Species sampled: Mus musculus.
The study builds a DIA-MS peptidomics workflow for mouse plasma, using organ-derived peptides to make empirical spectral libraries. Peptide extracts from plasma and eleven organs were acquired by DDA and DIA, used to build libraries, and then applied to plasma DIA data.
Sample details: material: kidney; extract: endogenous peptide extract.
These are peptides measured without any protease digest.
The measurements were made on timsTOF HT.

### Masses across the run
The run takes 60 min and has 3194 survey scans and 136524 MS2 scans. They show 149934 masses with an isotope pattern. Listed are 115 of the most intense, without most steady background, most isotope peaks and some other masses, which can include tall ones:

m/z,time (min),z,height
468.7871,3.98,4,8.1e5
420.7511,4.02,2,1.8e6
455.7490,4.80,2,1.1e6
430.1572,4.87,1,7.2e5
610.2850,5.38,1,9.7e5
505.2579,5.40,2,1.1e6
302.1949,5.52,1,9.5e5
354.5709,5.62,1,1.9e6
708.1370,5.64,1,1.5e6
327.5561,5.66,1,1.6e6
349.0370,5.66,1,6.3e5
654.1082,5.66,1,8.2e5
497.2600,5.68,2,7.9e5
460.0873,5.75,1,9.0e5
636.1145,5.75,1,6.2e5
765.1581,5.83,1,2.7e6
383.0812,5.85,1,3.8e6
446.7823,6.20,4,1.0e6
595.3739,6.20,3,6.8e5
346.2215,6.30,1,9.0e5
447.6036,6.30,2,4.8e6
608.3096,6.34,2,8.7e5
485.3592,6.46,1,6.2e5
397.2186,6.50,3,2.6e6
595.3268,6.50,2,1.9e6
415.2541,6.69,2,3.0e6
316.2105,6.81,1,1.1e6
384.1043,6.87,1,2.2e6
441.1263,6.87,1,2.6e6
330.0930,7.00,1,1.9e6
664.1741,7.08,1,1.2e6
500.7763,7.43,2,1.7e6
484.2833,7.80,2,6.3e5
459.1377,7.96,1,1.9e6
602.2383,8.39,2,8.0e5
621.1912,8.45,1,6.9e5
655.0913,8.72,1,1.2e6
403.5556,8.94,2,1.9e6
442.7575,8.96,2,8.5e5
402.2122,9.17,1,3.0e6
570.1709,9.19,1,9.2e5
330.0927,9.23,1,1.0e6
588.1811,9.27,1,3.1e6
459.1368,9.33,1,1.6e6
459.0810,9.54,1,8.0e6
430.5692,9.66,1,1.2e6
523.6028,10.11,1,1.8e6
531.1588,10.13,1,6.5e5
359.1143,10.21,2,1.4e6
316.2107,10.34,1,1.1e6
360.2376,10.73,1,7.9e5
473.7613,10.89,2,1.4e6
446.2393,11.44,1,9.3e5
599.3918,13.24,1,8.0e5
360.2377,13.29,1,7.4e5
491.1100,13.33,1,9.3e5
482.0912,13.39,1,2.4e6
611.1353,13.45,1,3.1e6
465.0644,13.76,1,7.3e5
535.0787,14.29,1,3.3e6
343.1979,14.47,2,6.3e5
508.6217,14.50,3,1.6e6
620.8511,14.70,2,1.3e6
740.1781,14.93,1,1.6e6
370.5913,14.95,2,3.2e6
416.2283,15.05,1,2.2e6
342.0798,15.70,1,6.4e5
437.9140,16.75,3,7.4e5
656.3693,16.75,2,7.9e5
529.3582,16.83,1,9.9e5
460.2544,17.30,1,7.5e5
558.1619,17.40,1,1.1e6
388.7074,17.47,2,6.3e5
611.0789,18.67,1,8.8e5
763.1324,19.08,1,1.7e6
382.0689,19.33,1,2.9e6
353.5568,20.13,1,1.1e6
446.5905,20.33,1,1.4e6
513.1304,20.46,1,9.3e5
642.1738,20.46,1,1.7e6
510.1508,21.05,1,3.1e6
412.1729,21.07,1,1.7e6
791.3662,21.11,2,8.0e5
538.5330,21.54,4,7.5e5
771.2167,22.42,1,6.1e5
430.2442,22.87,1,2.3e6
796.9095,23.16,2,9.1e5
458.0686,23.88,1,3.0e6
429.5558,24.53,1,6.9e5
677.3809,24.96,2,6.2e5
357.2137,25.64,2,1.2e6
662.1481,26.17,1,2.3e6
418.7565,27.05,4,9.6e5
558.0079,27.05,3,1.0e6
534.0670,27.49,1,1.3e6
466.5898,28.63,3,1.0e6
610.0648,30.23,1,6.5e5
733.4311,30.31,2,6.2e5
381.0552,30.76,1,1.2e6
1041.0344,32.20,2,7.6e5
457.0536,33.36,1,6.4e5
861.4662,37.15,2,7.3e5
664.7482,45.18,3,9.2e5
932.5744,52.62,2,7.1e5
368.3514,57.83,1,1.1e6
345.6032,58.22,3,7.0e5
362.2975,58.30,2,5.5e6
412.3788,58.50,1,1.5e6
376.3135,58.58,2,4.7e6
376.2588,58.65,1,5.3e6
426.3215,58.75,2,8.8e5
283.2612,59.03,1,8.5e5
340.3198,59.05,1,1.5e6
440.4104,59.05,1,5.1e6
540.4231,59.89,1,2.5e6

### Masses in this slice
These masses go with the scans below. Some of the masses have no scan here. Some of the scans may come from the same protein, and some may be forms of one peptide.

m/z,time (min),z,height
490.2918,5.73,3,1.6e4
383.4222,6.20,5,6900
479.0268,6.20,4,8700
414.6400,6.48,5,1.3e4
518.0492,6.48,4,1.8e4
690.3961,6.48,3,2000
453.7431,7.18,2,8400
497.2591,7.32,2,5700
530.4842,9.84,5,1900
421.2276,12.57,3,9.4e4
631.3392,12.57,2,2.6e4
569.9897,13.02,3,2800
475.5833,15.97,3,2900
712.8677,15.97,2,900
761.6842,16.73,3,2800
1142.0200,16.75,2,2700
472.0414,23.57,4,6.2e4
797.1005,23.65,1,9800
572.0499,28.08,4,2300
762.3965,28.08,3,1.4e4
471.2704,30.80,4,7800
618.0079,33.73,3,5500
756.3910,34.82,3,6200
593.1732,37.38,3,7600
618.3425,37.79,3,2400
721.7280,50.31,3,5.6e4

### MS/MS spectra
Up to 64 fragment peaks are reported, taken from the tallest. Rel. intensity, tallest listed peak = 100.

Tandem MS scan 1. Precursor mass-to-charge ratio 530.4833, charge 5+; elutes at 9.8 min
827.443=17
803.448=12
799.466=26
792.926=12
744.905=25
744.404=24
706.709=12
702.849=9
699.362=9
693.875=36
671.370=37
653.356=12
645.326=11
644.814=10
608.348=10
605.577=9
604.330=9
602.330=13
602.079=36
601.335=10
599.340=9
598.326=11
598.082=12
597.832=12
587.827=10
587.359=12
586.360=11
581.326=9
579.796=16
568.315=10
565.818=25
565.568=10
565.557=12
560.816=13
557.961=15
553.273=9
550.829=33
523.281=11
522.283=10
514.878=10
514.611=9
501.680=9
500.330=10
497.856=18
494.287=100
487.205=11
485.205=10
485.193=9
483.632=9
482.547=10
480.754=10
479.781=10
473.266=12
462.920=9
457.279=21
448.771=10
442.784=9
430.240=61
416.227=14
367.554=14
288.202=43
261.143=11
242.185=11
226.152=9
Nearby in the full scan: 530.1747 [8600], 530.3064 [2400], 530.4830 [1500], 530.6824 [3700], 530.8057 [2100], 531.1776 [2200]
Ions assigned: 288.202 = y2, 430.240 = y8^2, 494.287 = y9^2, 550.829 = y10^2, 367.554 = y10^3, 608.348 = y11^2, 693.875 = y13^2, 462.920 = y13^3, 744.404 = y14^2, 792.926 = y15^2, 557.961 = y16^3, 599.340 = y11-H2O^2, 827.443 = y16-H2O^2, 480.754 = b8-NH3^2, 500.330 = int. SRKK, 744.905 = y14^2 isotope
Sequences that fit:
1. (+42.01)-SNFSSRKKSPTGNDLKSARGAELR | fairly high

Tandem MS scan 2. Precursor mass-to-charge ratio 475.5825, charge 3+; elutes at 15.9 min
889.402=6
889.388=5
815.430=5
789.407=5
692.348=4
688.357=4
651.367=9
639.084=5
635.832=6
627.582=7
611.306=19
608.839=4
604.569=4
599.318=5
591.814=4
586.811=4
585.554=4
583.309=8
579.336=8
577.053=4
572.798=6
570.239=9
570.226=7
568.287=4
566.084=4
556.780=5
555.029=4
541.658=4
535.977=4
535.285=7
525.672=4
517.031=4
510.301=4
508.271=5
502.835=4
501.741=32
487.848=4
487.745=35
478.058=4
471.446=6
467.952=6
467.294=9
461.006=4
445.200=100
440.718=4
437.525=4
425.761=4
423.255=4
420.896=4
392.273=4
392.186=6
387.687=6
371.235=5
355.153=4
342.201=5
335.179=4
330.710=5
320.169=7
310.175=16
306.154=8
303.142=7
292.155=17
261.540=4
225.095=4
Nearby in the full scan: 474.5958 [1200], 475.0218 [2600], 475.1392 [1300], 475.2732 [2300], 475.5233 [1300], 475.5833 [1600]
Ions assigned: 310.175 = y2, 423.255 = y3, 651.367 = y5, 320.169 = b2, 611.306 = b5, 306.154 = b5^2, 387.687 = b6^2, 889.388 = b7, 445.200 = b7^2, 501.741 = b8^2, 303.142 = b2-NH3, 583.309 = a5, 342.201 = int. DIL, 570.226 = int. PGHYD
Sequences that fit:
1. YRPGHYDILYK | high

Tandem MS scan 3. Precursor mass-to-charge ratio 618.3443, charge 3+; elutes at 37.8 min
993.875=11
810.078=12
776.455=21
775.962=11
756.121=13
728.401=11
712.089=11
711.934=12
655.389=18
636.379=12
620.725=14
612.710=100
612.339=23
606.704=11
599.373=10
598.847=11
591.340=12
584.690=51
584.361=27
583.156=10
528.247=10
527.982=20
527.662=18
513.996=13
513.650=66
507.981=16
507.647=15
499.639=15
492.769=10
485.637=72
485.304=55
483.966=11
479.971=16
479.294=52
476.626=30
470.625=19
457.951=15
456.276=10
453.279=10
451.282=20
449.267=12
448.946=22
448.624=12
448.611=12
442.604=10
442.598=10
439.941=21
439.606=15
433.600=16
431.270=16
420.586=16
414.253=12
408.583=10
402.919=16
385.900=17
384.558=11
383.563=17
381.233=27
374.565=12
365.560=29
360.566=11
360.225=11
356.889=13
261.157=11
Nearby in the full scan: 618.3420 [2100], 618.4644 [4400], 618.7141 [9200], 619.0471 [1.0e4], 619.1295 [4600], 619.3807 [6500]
Ions assigned: 591.340 = y5, 728.401 = y6, 598.847 = y10^2, 655.389 = y11^2, 711.934 = y12^2, 775.962 = y13^2, 612.339 = prec-H2O^3
Sequences that fit:
1. (+42.01)-MEQLLRAQLHTTTLR | fairly high

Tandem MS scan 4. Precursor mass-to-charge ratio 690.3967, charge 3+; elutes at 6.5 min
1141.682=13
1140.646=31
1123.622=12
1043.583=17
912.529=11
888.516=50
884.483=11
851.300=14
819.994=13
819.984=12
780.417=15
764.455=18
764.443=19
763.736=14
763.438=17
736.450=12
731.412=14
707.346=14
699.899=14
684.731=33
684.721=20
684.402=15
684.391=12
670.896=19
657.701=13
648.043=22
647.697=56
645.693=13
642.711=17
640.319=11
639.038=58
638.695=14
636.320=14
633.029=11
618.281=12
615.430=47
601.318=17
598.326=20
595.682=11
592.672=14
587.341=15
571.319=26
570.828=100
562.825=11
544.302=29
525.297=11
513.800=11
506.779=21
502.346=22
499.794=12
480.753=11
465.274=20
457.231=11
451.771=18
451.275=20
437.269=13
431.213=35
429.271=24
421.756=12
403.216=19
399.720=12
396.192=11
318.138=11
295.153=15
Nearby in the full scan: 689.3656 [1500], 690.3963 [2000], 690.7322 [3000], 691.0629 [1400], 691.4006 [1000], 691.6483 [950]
Ions assigned: 502.346 = y4, 615.430 = y5, 429.271 = y7^2, 1043.583 = y9, 1140.646 = y10, 570.828 = y10^2, 670.896 = y12^2, 763.438 = y14^2, 819.984 = y15^2, 888.516 = y16^2, 431.213 = b4, 544.302 = b5, 601.318 = b6, 465.274 = b9^2, 513.800 = b10^2, 1123.622 = y10-NH3, 399.720 = b8-H2O^2, 598.326 = b12-NH3^2, 684.391 = prec-H2O^3, 684.721 = prec-NH3^3
Sequences that fit:
1. VGHHLGKSIPADNQIKARK | high

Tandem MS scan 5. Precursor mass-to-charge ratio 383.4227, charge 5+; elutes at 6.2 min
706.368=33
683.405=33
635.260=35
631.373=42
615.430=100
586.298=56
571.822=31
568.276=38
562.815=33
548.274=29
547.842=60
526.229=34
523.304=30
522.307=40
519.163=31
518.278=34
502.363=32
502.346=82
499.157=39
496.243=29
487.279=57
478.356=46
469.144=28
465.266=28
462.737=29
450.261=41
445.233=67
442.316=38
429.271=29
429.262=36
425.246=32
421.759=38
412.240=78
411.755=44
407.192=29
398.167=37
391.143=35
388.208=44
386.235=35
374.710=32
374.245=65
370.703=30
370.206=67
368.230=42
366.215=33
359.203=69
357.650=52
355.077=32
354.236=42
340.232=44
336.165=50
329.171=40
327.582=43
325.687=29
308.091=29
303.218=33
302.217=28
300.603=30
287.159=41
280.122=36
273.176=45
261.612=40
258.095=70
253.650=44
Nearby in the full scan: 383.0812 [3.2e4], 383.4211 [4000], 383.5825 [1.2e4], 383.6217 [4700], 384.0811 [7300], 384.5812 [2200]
Compared with scan 4, the neutral mass is about 156.09 Da lighter. Recurring here: that scan's y4, y5 and y7^2. Shifted by that mass: that scan's b5 to 388.208 (b3 here), b6 to 445.233 (b4 here).
Ions assigned: 303.218 = y2, 374.245 = y3, 502.346 = y4, 615.430 = y5, 429.271 = y7^2, 522.307 = y9^2, 388.208 = b3, 445.233 = b4, 706.368 = b13^2, 370.206 = b3-H2O, 398.167 = int. PADN, 526.229 = int. PADNQ
Sequences that fit:
1. HHLGKSIPADNQIKARK | high

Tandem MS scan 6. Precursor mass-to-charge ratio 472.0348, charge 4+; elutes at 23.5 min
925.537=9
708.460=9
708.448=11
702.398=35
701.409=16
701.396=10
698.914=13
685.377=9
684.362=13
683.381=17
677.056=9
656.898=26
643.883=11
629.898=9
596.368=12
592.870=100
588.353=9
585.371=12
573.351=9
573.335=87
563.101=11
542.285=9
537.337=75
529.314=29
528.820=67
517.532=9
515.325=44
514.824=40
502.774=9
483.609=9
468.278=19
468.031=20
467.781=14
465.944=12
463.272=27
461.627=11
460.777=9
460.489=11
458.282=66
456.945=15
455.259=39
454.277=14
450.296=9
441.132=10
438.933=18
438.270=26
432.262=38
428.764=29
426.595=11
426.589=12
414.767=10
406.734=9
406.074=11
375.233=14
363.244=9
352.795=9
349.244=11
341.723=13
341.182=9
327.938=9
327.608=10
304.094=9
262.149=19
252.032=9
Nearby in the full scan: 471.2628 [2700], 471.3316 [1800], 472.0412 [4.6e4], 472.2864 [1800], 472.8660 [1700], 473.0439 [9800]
Ions assigned: 262.149 = y2, 375.233 = y3, 573.335 = y5, 701.396 = y6, 363.244 = b6^2, 428.764 = b7^2, 528.820 = b9^2, 592.870 = b10^2, 656.898 = b11^2, 438.270 = b11^3, 454.277 = y4-H2O, 455.259 = y4-NH3, 683.381 = y6-H2O, 684.362 = y6-NH3, 406.734 = y7-NH3^2, 708.448 = b6-NH3, 925.537 = b8-H2O, 463.272 = b8-H2O^2, 698.914 = b12-NH3^2, 467.781 = prec-NH3^4, 468.031 = prec-NH3^4 isotope, 468.278 = prec-NH3^4 2nd isotope
Sequences that fit:
1. RLRSVLMSLKQTPLSR | fairly high

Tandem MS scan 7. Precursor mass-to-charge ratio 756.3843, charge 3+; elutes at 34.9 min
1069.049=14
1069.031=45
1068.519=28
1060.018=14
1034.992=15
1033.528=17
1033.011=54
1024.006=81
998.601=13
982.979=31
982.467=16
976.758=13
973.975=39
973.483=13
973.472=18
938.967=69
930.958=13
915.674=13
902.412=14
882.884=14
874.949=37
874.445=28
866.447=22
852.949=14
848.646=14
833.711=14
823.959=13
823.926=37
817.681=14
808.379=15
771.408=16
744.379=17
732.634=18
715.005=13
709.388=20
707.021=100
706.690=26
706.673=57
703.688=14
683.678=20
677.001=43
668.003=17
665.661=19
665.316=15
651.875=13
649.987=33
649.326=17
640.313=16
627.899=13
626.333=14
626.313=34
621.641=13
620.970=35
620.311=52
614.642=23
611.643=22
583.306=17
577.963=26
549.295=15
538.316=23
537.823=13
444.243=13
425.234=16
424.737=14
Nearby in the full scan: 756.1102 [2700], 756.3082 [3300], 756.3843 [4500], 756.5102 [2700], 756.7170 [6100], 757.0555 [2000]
Ions assigned: 444.243 = b4, 424.737 = b8^2, 537.823 = b10^2, 651.875 = b12^2, 709.388 = b13^2, 823.926 = b15^2, 874.445 = b16^2, 938.967 = b17^2, 982.467 = b18^2, 1033.011 = b19^2, 1068.519 = b20^2, 973.483 = b18-H2O^2, 973.975 = b18-NH3^2, 1024.006 = b19-H2O^2, 1060.018 = b20-NH3^2, 874.949 = b16^2 isotope
Sequences that fit:
1. SKEVPGHILLDIDNDTESTAL | high

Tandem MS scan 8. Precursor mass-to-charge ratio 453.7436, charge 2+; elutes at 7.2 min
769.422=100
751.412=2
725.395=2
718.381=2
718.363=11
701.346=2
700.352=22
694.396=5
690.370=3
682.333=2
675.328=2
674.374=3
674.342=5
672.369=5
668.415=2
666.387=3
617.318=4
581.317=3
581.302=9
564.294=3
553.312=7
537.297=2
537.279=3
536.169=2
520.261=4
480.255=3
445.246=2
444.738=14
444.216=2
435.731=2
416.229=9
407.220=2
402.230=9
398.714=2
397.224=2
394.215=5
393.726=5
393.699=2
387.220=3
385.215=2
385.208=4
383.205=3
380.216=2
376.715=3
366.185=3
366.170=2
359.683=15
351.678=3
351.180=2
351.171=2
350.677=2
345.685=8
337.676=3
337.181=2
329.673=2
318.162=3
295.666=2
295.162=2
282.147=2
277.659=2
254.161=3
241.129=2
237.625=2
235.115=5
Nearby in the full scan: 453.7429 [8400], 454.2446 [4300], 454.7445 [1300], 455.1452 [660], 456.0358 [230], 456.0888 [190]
Ions assigned: 387.220 = y4, 672.369 = y6, 769.422 = y7, 385.215 = y7^2, 235.115 = b2, 520.261 = b4, 617.318 = b5, 718.363 = b6, 359.683 = b6^2, 416.229 = b7^2, 751.412 = y7-H2O, 700.352 = b6-H2O, 701.346 = b6-NH3, 350.677 = b6-H2O^2, 351.171 = b6-NH3^2, 407.220 = b7-H2O^2, 690.370 = a6, 444.738 = prec-H2O^2, 254.161 = int. PR, 383.205 = int. PRE, 480.255 = int. PREP, 581.302 = int. PREPT
Sequences that fit:
1. HPREPTLG | high

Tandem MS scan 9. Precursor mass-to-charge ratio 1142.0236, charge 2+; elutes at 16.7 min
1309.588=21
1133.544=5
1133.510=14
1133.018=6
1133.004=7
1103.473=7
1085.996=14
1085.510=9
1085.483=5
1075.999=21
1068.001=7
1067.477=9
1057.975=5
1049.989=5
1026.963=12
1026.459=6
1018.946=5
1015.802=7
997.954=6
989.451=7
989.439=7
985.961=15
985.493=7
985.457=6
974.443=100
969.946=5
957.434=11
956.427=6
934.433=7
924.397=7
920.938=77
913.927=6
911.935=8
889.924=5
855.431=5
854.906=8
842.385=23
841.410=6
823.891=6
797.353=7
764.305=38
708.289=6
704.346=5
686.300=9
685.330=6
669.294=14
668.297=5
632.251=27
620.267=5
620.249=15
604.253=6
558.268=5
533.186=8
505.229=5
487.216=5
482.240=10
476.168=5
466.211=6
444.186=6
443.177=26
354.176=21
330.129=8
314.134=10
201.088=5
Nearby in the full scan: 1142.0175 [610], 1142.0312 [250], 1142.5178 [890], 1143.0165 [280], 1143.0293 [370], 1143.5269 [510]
Ions assigned: 505.229 = y5, 620.249 = y6, 764.305 = y8, 974.443 = y10, 1103.473 = y11, 920.938 = y17^2, 985.457 = y18^2, 1049.989 = y19^2, 1085.510 = y20^2, 314.134 = b3, 443.177 = b4, 668.297 = b6, 924.397 = b8, 1309.588 = b11, 889.924 = b16^2, 997.954 = b18^2, 1026.459 = b19^2, 1075.999 = b20^2, 487.216 = y5-H2O, 956.427 = y10-H2O, 957.434 = y10-NH3, 1085.483 = y11-H2O, 911.935 = y17-H2O^2, 823.891 = b15-NH3^2, 989.439 = b18-NH3^2, 1067.477 = b20-NH3^2, 1133.018 = prec-H2O^2, 1133.510 = prec-NH3^2, 201.088 = int. AE, 330.129 = int. AEE, 354.176 = int. PQQ, 1026.963 = b19^2 isotope
Sequences that fit:
1. (+42.01)-AAEEPQQQKQEPLGSDSEGVN | high

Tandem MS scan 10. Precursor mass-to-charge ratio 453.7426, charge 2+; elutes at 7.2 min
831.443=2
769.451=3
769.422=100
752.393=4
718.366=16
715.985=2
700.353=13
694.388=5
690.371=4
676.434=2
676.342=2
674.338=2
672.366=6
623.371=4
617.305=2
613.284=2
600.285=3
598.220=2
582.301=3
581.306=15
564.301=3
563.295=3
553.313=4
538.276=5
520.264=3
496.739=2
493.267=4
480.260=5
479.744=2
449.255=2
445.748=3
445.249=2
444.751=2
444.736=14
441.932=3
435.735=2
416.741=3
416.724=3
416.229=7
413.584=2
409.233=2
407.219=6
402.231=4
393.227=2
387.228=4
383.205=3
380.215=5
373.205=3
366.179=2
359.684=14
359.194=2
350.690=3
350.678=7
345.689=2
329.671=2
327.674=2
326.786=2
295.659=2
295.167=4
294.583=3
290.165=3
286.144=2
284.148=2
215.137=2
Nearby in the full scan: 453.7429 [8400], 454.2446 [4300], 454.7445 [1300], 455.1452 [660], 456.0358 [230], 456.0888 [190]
The same precursor as scan 8 and at about the same time. Shared peaks include that scan's b4, b5, b6, b6^2, b7^2, y4, y6 and y7.
Ions assigned: 387.228 = y4, 672.366 = y6, 769.422 = y7, 520.264 = b4, 617.305 = b5, 718.366 = b6, 359.684 = b6^2, 831.443 = b7, 416.229 = b7^2, 752.393 = y7-NH3, 373.205 = b3-H2O, 600.285 = b5-NH3, 700.353 = b6-H2O, 350.678 = b6-H2O^2, 407.219 = b7-H2O^2, 690.371 = a6, 444.736 = prec-H2O^2, 383.205 = int. PRE, 480.260 = int. PREP, 581.306 = int. PREPT, 694.388 = int. PREPTL
Sequences that fit:
1. HPREPTLG | high

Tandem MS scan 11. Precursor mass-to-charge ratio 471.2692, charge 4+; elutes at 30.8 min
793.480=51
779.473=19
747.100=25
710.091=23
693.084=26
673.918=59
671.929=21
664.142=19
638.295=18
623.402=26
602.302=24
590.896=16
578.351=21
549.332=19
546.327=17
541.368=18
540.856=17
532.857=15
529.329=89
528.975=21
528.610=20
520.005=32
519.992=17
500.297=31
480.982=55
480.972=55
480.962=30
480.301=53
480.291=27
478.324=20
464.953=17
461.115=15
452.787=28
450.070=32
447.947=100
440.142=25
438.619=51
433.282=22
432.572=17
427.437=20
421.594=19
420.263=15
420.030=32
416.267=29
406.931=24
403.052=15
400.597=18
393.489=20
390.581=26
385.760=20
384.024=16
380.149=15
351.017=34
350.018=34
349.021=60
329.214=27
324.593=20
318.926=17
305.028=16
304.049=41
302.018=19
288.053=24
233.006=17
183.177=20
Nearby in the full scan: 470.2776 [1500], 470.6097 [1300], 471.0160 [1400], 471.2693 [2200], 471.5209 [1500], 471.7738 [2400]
Ions assigned: 638.295 = y5, 500.297 = b5, 541.368 = b10^2, 447.947 = b12^3, 480.301 = b13^3, 793.480 = b14^2, 529.329 = b14^3, 578.351 = b15^3, 532.857 = b10-NH3^2
Sequences that fit:
1. ARGSKIKKLVYPPFFM | medium

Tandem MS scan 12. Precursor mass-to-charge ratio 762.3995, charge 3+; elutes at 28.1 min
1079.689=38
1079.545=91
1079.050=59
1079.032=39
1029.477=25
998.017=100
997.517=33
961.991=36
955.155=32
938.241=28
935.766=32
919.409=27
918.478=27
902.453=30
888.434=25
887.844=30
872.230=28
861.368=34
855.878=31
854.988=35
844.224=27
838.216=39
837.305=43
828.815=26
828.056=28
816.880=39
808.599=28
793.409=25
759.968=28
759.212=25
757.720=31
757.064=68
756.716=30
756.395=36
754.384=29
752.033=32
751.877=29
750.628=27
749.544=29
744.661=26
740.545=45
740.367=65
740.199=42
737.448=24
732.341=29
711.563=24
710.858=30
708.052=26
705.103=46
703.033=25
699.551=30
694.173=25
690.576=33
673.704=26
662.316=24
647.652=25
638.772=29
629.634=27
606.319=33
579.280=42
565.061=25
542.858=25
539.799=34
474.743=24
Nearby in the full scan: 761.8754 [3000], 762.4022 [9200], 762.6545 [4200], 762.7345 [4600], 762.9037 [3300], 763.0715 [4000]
Ions assigned: 539.799 = y9^2, 918.478 = y16^2, 961.991 = y17^2, 997.517 = y18^2, 1079.050 = y19^2, 579.280 = b5, 793.409 = b7, 662.316 = b6-H2O, 902.453 = b16-NH3^2, 756.395 = prec-H2O^3, 756.716 = prec-NH3^3, 1079.545 = y19^2 isotope
Sequences that fit:
1. KYASETLQAQSEEAKRLLGY | fairly high

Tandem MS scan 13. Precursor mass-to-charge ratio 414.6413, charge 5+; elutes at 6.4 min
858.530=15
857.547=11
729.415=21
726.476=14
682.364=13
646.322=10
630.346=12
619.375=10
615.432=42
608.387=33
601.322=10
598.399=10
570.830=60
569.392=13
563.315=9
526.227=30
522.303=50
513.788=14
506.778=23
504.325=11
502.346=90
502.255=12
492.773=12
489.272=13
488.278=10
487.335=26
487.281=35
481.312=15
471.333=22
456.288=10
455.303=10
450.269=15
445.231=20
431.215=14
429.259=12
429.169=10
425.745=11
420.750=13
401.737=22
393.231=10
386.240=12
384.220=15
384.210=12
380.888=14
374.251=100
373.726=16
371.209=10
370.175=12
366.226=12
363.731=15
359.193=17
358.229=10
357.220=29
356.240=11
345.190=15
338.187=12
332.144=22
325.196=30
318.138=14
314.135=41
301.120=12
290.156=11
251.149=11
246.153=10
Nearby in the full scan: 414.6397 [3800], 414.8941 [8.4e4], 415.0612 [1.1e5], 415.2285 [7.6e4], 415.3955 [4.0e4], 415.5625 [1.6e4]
The same neutral mass as scan 4, at another charge and at about the same time. Shared peaks include scan 4's b4, b6, y4, y5 and y10^2.
Ions assigned: 374.251 = y3, 502.346 = y4, 615.432 = y5, 522.303 = y9^2, 570.830 = y10^2, 380.888 = y10^3, 431.215 = b4, 601.322 = b6, 729.415 = b7, 356.240 = y3-H2O, 357.220 = y3-NH3, 598.399 = y5-NH3, 363.731 = y6-NH3^2, 420.750 = y7-NH3^2, 251.149 = int. HL, 332.144 = int. GHH, 386.240 = int. LGKS, 445.231 = int. GHHL, 526.227 = int. PADNQ
Sequences that fit:
1. VGHHLGKSIPADNQIKARK | high

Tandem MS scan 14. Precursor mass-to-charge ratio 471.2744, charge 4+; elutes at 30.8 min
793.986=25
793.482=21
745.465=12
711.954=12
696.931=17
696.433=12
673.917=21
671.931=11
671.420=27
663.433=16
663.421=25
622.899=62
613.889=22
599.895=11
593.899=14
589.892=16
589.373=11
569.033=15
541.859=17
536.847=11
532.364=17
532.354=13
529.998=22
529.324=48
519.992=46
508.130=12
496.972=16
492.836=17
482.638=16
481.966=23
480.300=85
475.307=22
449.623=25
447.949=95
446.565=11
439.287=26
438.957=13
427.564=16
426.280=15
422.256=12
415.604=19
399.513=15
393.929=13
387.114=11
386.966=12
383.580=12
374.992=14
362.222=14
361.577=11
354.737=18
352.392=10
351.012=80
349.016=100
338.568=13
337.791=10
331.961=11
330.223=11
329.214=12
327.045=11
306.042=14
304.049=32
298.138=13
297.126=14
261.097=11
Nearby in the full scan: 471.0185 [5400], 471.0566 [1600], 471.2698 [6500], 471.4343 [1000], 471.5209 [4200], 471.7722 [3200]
Ions assigned: 297.126 = y2, 622.899 = b11^2, 415.604 = b11^3, 671.420 = b12^2, 447.949 = b12^3, 480.300 = b13^3, 793.482 = b14^2, 529.324 = b14^3, 426.280 = b8-H2O^2, 532.354 = b10-H2O^2, 613.889 = b11-H2O^2, 793.986 = b14^2 isotope
Sequences that fit:
1. ARGSKIKKLVYPPFFM | medium

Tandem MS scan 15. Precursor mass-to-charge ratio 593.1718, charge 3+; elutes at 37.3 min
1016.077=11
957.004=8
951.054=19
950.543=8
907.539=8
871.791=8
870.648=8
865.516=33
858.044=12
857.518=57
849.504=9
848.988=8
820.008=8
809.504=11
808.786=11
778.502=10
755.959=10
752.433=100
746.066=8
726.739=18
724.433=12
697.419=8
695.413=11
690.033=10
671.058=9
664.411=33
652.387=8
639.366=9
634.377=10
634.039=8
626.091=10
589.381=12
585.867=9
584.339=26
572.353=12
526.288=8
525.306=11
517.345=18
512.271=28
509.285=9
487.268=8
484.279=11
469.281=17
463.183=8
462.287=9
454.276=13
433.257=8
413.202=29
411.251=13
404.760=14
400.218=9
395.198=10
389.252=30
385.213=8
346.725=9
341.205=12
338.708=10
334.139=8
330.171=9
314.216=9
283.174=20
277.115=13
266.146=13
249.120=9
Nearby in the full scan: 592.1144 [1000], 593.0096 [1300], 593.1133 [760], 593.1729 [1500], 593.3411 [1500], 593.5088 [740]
Ions assigned: nothing assigned
Sequences that fit: none found

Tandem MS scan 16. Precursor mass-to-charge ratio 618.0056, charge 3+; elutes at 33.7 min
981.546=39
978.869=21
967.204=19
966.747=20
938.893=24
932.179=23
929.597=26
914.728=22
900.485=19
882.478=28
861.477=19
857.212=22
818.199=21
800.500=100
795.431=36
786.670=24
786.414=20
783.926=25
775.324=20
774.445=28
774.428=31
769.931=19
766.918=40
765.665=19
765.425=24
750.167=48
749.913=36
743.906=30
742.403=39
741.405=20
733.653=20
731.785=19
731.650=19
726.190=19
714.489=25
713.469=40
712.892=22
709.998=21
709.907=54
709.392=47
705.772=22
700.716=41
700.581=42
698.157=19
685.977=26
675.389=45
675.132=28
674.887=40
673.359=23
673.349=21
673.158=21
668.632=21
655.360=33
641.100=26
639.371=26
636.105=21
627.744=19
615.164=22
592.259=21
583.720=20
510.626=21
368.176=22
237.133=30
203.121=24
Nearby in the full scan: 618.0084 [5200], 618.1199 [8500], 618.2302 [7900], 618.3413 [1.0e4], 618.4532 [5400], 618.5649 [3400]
Ions assigned: 655.360 = y6, 882.478 = y8, 981.546 = y9, 709.907 = y13^2, 765.425 = y14-NH3^2
Sequences that fit:
1. FTGQQVLPVQVTQHAKA | medium
2. VDRKSSTKLPAFSGVIM(+15.99) | very low

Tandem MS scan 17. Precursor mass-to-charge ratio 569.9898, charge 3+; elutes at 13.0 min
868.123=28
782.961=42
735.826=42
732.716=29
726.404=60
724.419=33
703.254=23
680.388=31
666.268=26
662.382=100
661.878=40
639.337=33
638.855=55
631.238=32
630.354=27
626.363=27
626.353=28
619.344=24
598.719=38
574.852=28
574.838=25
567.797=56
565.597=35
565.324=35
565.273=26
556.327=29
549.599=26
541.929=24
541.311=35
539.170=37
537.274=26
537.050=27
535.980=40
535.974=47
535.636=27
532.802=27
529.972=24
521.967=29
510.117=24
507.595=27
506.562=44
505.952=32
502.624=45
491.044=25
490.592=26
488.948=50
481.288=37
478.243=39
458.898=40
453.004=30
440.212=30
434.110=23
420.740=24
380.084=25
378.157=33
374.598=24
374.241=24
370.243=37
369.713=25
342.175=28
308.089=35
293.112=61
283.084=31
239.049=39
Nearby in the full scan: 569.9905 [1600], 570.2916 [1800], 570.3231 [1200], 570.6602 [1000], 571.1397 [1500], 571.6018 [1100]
Ions assigned: 374.241 = y4, 369.713 = y7^2, 541.311 = y10^2, 626.363 = y12^2, 661.878 = y13^2, 532.802 = y10-NH3^2, 440.212 = b5-NH3
Sequences that fit:
1. SGLQAGLKQSHLNKAVG | fairly high

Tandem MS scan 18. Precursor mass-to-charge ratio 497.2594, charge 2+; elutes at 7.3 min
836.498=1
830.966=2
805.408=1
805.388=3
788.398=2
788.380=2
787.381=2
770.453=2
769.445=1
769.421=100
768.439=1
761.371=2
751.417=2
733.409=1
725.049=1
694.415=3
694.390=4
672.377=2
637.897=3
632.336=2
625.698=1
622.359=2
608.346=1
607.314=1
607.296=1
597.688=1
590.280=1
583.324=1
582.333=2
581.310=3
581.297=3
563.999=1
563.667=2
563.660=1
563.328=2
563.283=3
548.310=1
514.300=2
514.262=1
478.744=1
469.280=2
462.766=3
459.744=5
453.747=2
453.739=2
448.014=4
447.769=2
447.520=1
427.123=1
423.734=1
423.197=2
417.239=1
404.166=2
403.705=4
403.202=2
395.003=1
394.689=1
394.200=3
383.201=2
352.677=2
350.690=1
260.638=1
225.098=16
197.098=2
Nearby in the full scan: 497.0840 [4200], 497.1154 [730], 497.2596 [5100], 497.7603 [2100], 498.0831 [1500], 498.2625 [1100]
Against scan 8, the neutral mass is about 87.03 Da heavier. Recurring here: scan 8's y6 and y7. Shifted by that mass, divided by the ion's charge: scan 8's b4 to 607.296 (b5 here), b6 to 805.388 (b7 here), b6^2 to 403.202 (b7^2 here), b7^2 to 459.744 (b8^2 here).
Ions assigned: 672.377 = y6, 769.421 = y7, 453.747 = y8^2, 225.098 = b2, 607.296 = b5, 352.677 = b6^2, 805.388 = b7, 403.202 = b7^2, 459.744 = b8^2, 751.417 = y7-H2O, 590.280 = b5-NH3, 787.381 = b7-H2O, 788.380 = b7-NH3, 394.200 = b7-H2O^2, 394.689 = b7-NH3^2, 383.201 = int. PRE, 694.390 = int. PREPTL
Sequences that fit:
1. SHPREPTLG | high

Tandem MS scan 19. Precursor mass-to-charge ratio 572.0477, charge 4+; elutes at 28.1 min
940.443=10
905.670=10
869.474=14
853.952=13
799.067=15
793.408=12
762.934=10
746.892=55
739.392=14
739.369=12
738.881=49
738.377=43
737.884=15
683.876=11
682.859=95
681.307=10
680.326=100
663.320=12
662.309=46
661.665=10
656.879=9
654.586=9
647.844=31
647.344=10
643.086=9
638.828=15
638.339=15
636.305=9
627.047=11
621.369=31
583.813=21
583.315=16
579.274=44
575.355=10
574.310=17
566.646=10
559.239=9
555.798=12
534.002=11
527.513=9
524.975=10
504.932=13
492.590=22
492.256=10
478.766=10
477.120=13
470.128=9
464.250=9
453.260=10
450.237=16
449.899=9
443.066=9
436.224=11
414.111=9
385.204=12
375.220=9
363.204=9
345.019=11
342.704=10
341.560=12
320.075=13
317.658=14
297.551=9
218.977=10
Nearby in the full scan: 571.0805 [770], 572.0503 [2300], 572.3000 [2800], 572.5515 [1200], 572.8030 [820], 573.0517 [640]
Ions assigned: 621.369 = y5, 583.315 = y10^2, 647.344 = y11^2, 682.859 = y12^2, 746.892 = y13^2, 853.952 = y15^2, 363.204 = b3, 450.237 = b4, 579.274 = b5, 680.326 = b6, 793.408 = b7, 574.310 = y10-H2O^2, 638.339 = y11-H2O^2, 638.828 = y11-NH3^2, 737.884 = y13-H2O^2, 738.377 = y13-NH3^2, 662.309 = b6-H2O, 583.813 = y10^2 isotope, 738.881 = y13-NH3^2 isotope
Sequences that fit:
1. KYASETLQAQSEEAKRLLGY | fairly high

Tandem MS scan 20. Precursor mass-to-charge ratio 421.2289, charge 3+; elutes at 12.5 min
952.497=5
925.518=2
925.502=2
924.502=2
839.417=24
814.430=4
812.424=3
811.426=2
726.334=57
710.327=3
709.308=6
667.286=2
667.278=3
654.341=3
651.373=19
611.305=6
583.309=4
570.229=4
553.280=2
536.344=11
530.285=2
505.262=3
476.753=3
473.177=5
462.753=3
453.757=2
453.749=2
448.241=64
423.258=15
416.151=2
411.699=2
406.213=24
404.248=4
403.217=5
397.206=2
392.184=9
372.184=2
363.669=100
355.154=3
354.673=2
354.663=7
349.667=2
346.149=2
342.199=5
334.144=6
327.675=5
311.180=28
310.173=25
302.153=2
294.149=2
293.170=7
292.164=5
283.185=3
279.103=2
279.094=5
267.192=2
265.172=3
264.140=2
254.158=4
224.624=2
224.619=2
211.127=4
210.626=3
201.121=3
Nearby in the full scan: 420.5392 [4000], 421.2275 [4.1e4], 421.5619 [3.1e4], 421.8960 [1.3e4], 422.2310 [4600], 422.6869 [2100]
Compared with scan 2, the neutral mass is about 163.06 Da lighter. The peaks in common include scan 2's y2, y3 and y5. Moved by the same mass, divided by the ion's charge: scan 2's b5 to 448.241 (b4 here), b5^2 to 224.624 (b4^2 here), b7 to 726.334 (b6 here), b7^2 to 363.669 (b6^2 here).
Ions assigned: 310.173 = y2, 423.258 = y3, 536.344 = y4, 651.373 = y5, 814.430 = y6, 553.280 = y9^2, 254.158 = b2, 311.180 = b3, 448.241 = b4, 224.624 = b4^2, 611.305 = b5, 726.334 = b6, 363.669 = b6^2, 839.417 = b7, 952.497 = b8, 476.753 = b8^2, 292.164 = y2-H2O, 293.170 = b3-H2O, 709.308 = b6-NH3, 354.663 = b6-H2O^2, 355.154 = b6-NH3^2, 411.699 = b7-NH3^2, 283.185 = a3, 583.309 = a5, 924.502 = a8, 342.199 = int. DIL, 392.184 = int. YDI, 473.177 = int. GHYD, 505.262 = int. YDIL, 570.229 = int. PGHYD
Sequences that fit:
1. RPGHYDILYK | high

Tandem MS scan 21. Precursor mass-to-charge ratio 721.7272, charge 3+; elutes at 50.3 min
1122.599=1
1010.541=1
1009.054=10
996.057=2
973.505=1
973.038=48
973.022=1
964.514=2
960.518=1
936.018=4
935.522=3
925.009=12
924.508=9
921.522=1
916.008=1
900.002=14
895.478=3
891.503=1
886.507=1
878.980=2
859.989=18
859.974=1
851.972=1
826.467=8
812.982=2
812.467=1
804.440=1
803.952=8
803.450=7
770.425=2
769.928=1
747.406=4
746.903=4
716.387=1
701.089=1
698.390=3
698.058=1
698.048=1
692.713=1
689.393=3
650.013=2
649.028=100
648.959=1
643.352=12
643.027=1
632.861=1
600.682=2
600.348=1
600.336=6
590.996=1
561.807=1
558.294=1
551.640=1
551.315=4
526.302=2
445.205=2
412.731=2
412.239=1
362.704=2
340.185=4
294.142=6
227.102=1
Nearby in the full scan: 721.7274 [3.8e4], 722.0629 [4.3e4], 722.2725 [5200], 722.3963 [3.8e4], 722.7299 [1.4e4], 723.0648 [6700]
Ions assigned: 294.142 = y2, 895.478 = y7, 1122.599 = y10, 561.807 = y10^2, 689.393 = y12^2, 746.903 = y13^2, 803.450 = y14^2, 859.989 = y15^2, 924.508 = y16^2, 973.038 = y17^2, 649.028 = y17^3, 698.048 = y18^3, 445.205 = b4, 558.294 = b5, 878.980 = b16^2, 935.522 = b17^2, 1009.054 = b18^2, 916.008 = y16-NH3^2, 964.514 = y17-NH3^2, 340.185 = int. PEL, 747.406 = y13^2 isotope, 803.952 = y14^2 isotope, 925.009 = y16^2 isotope, 936.018 = b17^2 isotope
Sequences that fit:
1. AFPELLDRVGGLGRFQLFQ | high

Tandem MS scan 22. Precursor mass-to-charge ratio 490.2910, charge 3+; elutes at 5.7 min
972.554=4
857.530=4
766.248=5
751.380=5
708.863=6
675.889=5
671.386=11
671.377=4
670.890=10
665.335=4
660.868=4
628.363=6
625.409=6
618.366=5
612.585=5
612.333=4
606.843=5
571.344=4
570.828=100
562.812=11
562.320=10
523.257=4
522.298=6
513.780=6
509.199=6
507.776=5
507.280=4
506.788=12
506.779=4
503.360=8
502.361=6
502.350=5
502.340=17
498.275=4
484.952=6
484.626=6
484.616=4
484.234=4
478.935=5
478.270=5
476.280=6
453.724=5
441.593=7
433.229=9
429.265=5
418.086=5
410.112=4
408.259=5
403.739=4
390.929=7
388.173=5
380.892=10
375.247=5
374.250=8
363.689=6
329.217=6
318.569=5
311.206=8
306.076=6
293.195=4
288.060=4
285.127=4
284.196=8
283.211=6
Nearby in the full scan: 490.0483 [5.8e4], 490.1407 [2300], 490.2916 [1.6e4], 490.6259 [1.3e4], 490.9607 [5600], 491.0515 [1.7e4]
Relative to scan 5, the neutral mass is about 444.23 Da lighter. Recurring here: that scan's y3, y4, y7^2 and y9^2.
Ions assigned: 374.250 = y3, 502.350 = y4, 857.530 = y7, 429.265 = y7^2, 972.554 = y8, 522.298 = y9^2, 570.828 = y10^2, 670.890 = y12^2, 329.217 = b3, 612.333 = b6, 363.689 = b7^2, 478.270 = y8-NH3^2, 513.780 = y9-NH3^2, 562.320 = y10-NH3^2, 618.366 = y11-H2O^2, 311.206 = b3-H2O, 408.259 = b4-H2O, 484.616 = prec-NH3^3, 484.952 = prec-NH3^3 isotope, 671.386 = y12^2 isotope
Sequences that fit:
1. KSIPADNQIKARK | high

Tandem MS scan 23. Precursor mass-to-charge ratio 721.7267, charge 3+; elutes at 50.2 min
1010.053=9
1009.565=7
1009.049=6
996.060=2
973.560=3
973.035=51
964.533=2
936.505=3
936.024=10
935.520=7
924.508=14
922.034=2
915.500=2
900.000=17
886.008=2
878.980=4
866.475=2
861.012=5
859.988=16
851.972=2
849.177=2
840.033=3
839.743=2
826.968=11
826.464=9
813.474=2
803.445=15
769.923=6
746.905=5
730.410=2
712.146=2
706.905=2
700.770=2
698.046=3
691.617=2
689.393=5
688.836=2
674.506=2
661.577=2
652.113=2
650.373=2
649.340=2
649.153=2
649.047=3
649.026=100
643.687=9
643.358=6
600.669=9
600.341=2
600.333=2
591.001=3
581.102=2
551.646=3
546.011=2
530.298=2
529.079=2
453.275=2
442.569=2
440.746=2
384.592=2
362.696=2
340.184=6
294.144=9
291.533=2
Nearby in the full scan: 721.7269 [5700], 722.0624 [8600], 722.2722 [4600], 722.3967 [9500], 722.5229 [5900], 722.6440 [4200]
The same precursor as scan 21 and at about the same time. The peaks in common include scan 21's y12^2, y13^2, y14^2, y15^2, y16^2, y17^2, y17^3 and y18^3.
Ions assigned: 294.144 = y2, 689.393 = y12^2, 746.905 = y13^2, 803.445 = y14^2, 859.988 = y15^2, 924.508 = y16^2, 973.035 = y17^2, 649.026 = y17^3, 698.046 = y18^3, 878.980 = b16^2, 935.520 = b17^2, 1009.049 = b18^2, 915.500 = y16-H2O^2, 340.184 = int. PEL, 936.024 = b17^2 isotope
Sequences that fit:
1. AFPELLDRVGGLGRFQLFQ | high

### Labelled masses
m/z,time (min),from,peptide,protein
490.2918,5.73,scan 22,KSIPADNQIKARK,Nqo1
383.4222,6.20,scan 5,HHLGKSIPADNQIKARK,Nqo1
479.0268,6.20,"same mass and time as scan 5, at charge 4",HHLGKSIPADNQIKARK,Nqo1
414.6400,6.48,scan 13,VGHHLGKSIPADNQIKARK,Nqo1
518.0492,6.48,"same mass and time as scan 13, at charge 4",VGHHLGKSIPADNQIKARK,Nqo1
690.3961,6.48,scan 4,VGHHLGKSIPADNQIKARK,Nqo1
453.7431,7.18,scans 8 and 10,HPREPTLG,Raver1
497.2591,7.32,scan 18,SHPREPTLG,Raver1
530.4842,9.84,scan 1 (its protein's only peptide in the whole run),(+42.01)-SNFSSRKKSPTGNDLKSARGAELR,Scel (rests on one peptide)
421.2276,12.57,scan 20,RPGHYDILYK,Otub1
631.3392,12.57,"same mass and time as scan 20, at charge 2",RPGHYDILYK,Otub1
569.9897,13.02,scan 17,SGLQAGLKQSHLNKAVG,Raver1
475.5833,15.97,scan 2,YRPGHYDILYK,Otub1
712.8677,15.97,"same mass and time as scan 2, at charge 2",YRPGHYDILYK,Otub1
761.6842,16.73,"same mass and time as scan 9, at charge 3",(+42.01)-AAEEPQQQKQEPLGSDSEGVN,Otub1
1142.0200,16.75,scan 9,(+42.01)-AAEEPQQQKQEPLGSDSEGVN,Otub1
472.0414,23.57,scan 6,RLRSVLMSLKQTPLSR,Cltb
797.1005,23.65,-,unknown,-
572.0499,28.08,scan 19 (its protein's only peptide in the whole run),KYASETLQAQSEEAKRLLGY,Isy1 (rests on one peptide)
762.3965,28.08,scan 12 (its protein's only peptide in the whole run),KYASETLQAQSEEAKRLLGY,Isy1 (rests on one peptide)
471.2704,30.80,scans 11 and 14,ARGSKIKKLVYPPFFM (uncertain),"Apoo, if the peptide is right"
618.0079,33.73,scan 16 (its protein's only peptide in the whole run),FTGQQVLPVQVTQHAKA (uncertain),"Vps13b, if the peptide is right (rests on one peptide)"
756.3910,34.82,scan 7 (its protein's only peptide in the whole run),SKEVPGHILLDIDNDTESTAL,Arhgap17 (rests on one peptide)
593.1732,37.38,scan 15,unknown,-
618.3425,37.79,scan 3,(+42.01)-MEQLLRAQLHTTTLR,Fn3k
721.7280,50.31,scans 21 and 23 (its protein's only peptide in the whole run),AFPELLDRVGGLGRFQLFQ,Slc22a12 (rests on one peptide)

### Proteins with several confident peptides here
- Scans 2, 9 and 20: 3 peptides of Ubiquitin thioesterase OTUB1 (Otub1, Q7TQI3). These scans cover residues 2-22 and 261-271 of its 271 residues.
- Scans 4, 5, 13 and 22: 3 peptides of NAD(P)H dehydrogenase [quinone] 1 (Nqo1, Q64669). These scans cover residues 256-274 of its 274 residues.
- Scans 8, 10, 17 and 18: 3 peptides of Ribonucleoprotein PTB-binding 1 (Raver1, Q9CW46). These scans cover residues 608-616 and 659-675 of its 748 residues.